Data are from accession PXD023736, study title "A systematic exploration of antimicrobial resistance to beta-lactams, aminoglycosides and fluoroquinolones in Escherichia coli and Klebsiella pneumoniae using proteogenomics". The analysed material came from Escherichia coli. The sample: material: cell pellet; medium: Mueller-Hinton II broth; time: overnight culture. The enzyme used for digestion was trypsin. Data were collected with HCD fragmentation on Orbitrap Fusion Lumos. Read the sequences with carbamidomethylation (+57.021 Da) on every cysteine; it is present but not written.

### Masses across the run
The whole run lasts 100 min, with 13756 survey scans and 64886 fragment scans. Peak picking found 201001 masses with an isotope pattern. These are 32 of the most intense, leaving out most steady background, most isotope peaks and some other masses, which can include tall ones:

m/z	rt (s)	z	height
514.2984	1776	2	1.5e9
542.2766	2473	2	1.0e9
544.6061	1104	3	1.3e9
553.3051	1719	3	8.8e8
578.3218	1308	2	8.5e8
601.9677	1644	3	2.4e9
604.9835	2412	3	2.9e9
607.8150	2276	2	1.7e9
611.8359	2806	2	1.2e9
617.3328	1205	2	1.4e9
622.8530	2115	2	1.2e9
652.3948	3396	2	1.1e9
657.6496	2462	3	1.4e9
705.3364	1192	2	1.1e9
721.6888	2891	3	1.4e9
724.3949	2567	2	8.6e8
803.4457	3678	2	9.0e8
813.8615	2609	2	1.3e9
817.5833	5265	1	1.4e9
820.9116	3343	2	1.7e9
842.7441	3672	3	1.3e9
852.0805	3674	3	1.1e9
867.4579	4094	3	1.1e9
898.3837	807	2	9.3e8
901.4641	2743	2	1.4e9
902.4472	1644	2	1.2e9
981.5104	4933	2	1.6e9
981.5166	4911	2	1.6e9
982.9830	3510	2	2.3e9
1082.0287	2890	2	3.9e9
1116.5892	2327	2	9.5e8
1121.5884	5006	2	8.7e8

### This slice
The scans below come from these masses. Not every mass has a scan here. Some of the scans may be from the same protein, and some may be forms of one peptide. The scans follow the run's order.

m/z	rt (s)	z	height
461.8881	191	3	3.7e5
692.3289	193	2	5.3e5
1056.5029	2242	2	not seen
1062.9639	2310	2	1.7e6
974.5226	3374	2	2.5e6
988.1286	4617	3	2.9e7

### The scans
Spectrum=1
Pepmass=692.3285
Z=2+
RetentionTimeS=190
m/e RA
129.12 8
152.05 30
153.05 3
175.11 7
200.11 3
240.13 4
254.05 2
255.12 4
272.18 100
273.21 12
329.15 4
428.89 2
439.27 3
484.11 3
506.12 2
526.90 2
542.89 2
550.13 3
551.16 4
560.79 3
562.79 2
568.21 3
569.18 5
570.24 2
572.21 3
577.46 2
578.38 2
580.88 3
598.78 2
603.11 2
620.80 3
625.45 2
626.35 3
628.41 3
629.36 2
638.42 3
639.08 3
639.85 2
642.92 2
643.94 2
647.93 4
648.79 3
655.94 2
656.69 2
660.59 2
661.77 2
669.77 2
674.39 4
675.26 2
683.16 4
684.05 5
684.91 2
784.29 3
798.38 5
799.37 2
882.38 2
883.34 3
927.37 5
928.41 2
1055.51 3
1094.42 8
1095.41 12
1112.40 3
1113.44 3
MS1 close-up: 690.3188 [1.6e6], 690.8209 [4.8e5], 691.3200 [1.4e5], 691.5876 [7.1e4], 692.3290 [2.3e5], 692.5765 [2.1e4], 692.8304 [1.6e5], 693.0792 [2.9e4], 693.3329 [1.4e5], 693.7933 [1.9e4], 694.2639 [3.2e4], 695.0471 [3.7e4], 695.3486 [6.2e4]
Peptide: QAEKEGQEPDPR
Confidence: good
Explained peaks: 272.18 is y2 +PR, 798.38 is y7, 1055.51 is y9 +KE, 329.15 is b3 +QAE, 882.38 is b8-H2O, 129.12 is R immonium, 799.37 is y7 iso1

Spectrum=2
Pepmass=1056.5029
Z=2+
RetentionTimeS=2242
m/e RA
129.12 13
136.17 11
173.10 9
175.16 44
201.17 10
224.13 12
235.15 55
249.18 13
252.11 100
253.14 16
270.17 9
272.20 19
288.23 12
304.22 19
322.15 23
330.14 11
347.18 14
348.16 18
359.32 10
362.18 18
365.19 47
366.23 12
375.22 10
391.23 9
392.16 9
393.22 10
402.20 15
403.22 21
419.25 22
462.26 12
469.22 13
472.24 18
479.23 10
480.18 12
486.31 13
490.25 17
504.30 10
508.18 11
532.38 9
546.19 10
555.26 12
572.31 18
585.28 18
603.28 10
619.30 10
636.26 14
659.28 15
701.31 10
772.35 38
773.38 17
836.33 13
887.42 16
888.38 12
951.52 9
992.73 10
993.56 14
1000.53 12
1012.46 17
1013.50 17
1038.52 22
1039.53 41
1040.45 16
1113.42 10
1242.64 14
Peptide: NHLNGNGVEIIDISPM(ox)GCR
Confidence: good
Explained peaks: 392.16 is y3 +GCR, 636.26 is y5 +PM(ox), 252.11 is b2 +NH, 365.19 is b3 +L, 479.23 is b4 +N, 659.28 is y6-CH4SO, 347.18 is b3-H2O, 348.16 is b3-NH3, 572.31 is b11-H2O^2

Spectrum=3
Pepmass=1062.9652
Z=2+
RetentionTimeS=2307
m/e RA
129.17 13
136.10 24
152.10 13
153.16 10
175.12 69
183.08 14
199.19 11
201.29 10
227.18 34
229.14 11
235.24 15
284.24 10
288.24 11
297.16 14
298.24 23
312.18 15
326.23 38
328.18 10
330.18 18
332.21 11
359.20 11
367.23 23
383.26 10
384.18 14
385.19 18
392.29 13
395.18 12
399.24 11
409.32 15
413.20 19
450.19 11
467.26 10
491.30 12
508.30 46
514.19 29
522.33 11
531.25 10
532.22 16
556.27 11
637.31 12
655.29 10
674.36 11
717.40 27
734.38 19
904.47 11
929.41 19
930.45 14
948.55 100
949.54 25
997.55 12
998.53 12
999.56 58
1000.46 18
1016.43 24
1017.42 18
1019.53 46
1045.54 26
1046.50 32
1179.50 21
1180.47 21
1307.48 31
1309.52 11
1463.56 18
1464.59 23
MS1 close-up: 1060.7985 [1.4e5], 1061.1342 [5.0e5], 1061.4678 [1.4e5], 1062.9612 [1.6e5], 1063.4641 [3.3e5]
Peptide: QADSM(ox)LGVQYSSCCYAIR
Confidence: tentative
Explained peaks: 175.12 is y1 +R, 929.41 is y7, 1016.43 is y8 +S, 1179.50 is y9 +Y

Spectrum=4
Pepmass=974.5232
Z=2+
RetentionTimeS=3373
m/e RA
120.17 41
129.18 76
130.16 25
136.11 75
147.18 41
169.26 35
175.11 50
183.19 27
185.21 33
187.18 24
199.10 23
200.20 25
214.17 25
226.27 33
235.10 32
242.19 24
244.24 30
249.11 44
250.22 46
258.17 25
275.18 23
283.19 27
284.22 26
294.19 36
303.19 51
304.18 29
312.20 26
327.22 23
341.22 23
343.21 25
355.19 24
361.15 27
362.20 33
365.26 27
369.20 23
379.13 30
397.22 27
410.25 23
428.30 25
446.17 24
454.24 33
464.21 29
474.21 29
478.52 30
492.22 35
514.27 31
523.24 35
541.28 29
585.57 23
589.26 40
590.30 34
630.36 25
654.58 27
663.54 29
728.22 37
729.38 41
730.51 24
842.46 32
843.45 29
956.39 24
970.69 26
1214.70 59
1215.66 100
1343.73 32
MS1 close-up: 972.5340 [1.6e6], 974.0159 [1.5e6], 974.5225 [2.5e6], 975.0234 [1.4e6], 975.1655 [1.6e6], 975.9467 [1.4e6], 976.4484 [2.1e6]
Peptide: SM(ox)SGIIQPLTIYGPQGIR as its M+1 isotope
Confidence: tentative
Runners-up: STVSRVLNNESGVSQLTR as its M+1 isotope [speculative]; SM(ox)SGIIQ(deam)PLTIYGPQGIR [speculative]
Explained peaks (first sequence): 175.11 is y1 +R, 1214.70 is y11, 379.13 is b4, 492.22 is b5 +I, 327.22 is y3-H2O, 474.21 is b5-H2O, 464.21 is a5

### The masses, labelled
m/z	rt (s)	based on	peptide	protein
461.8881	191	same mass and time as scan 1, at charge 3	QAEKEGQEPDPR	ppc
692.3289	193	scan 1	QAEKEGQEPDPR	ppc
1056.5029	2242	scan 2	NHLNGNGVEIIDISPM(ox)GCR	luxS
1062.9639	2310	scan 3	QADSM(ox)LGVQYSSCCYAIR (uncertain)	lptD, if the peptide is right
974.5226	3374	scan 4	SM(ox)SGIIQPLTIYGPQGIR as its M+1 isotope (only a guess)	rbn, if the peptide is right
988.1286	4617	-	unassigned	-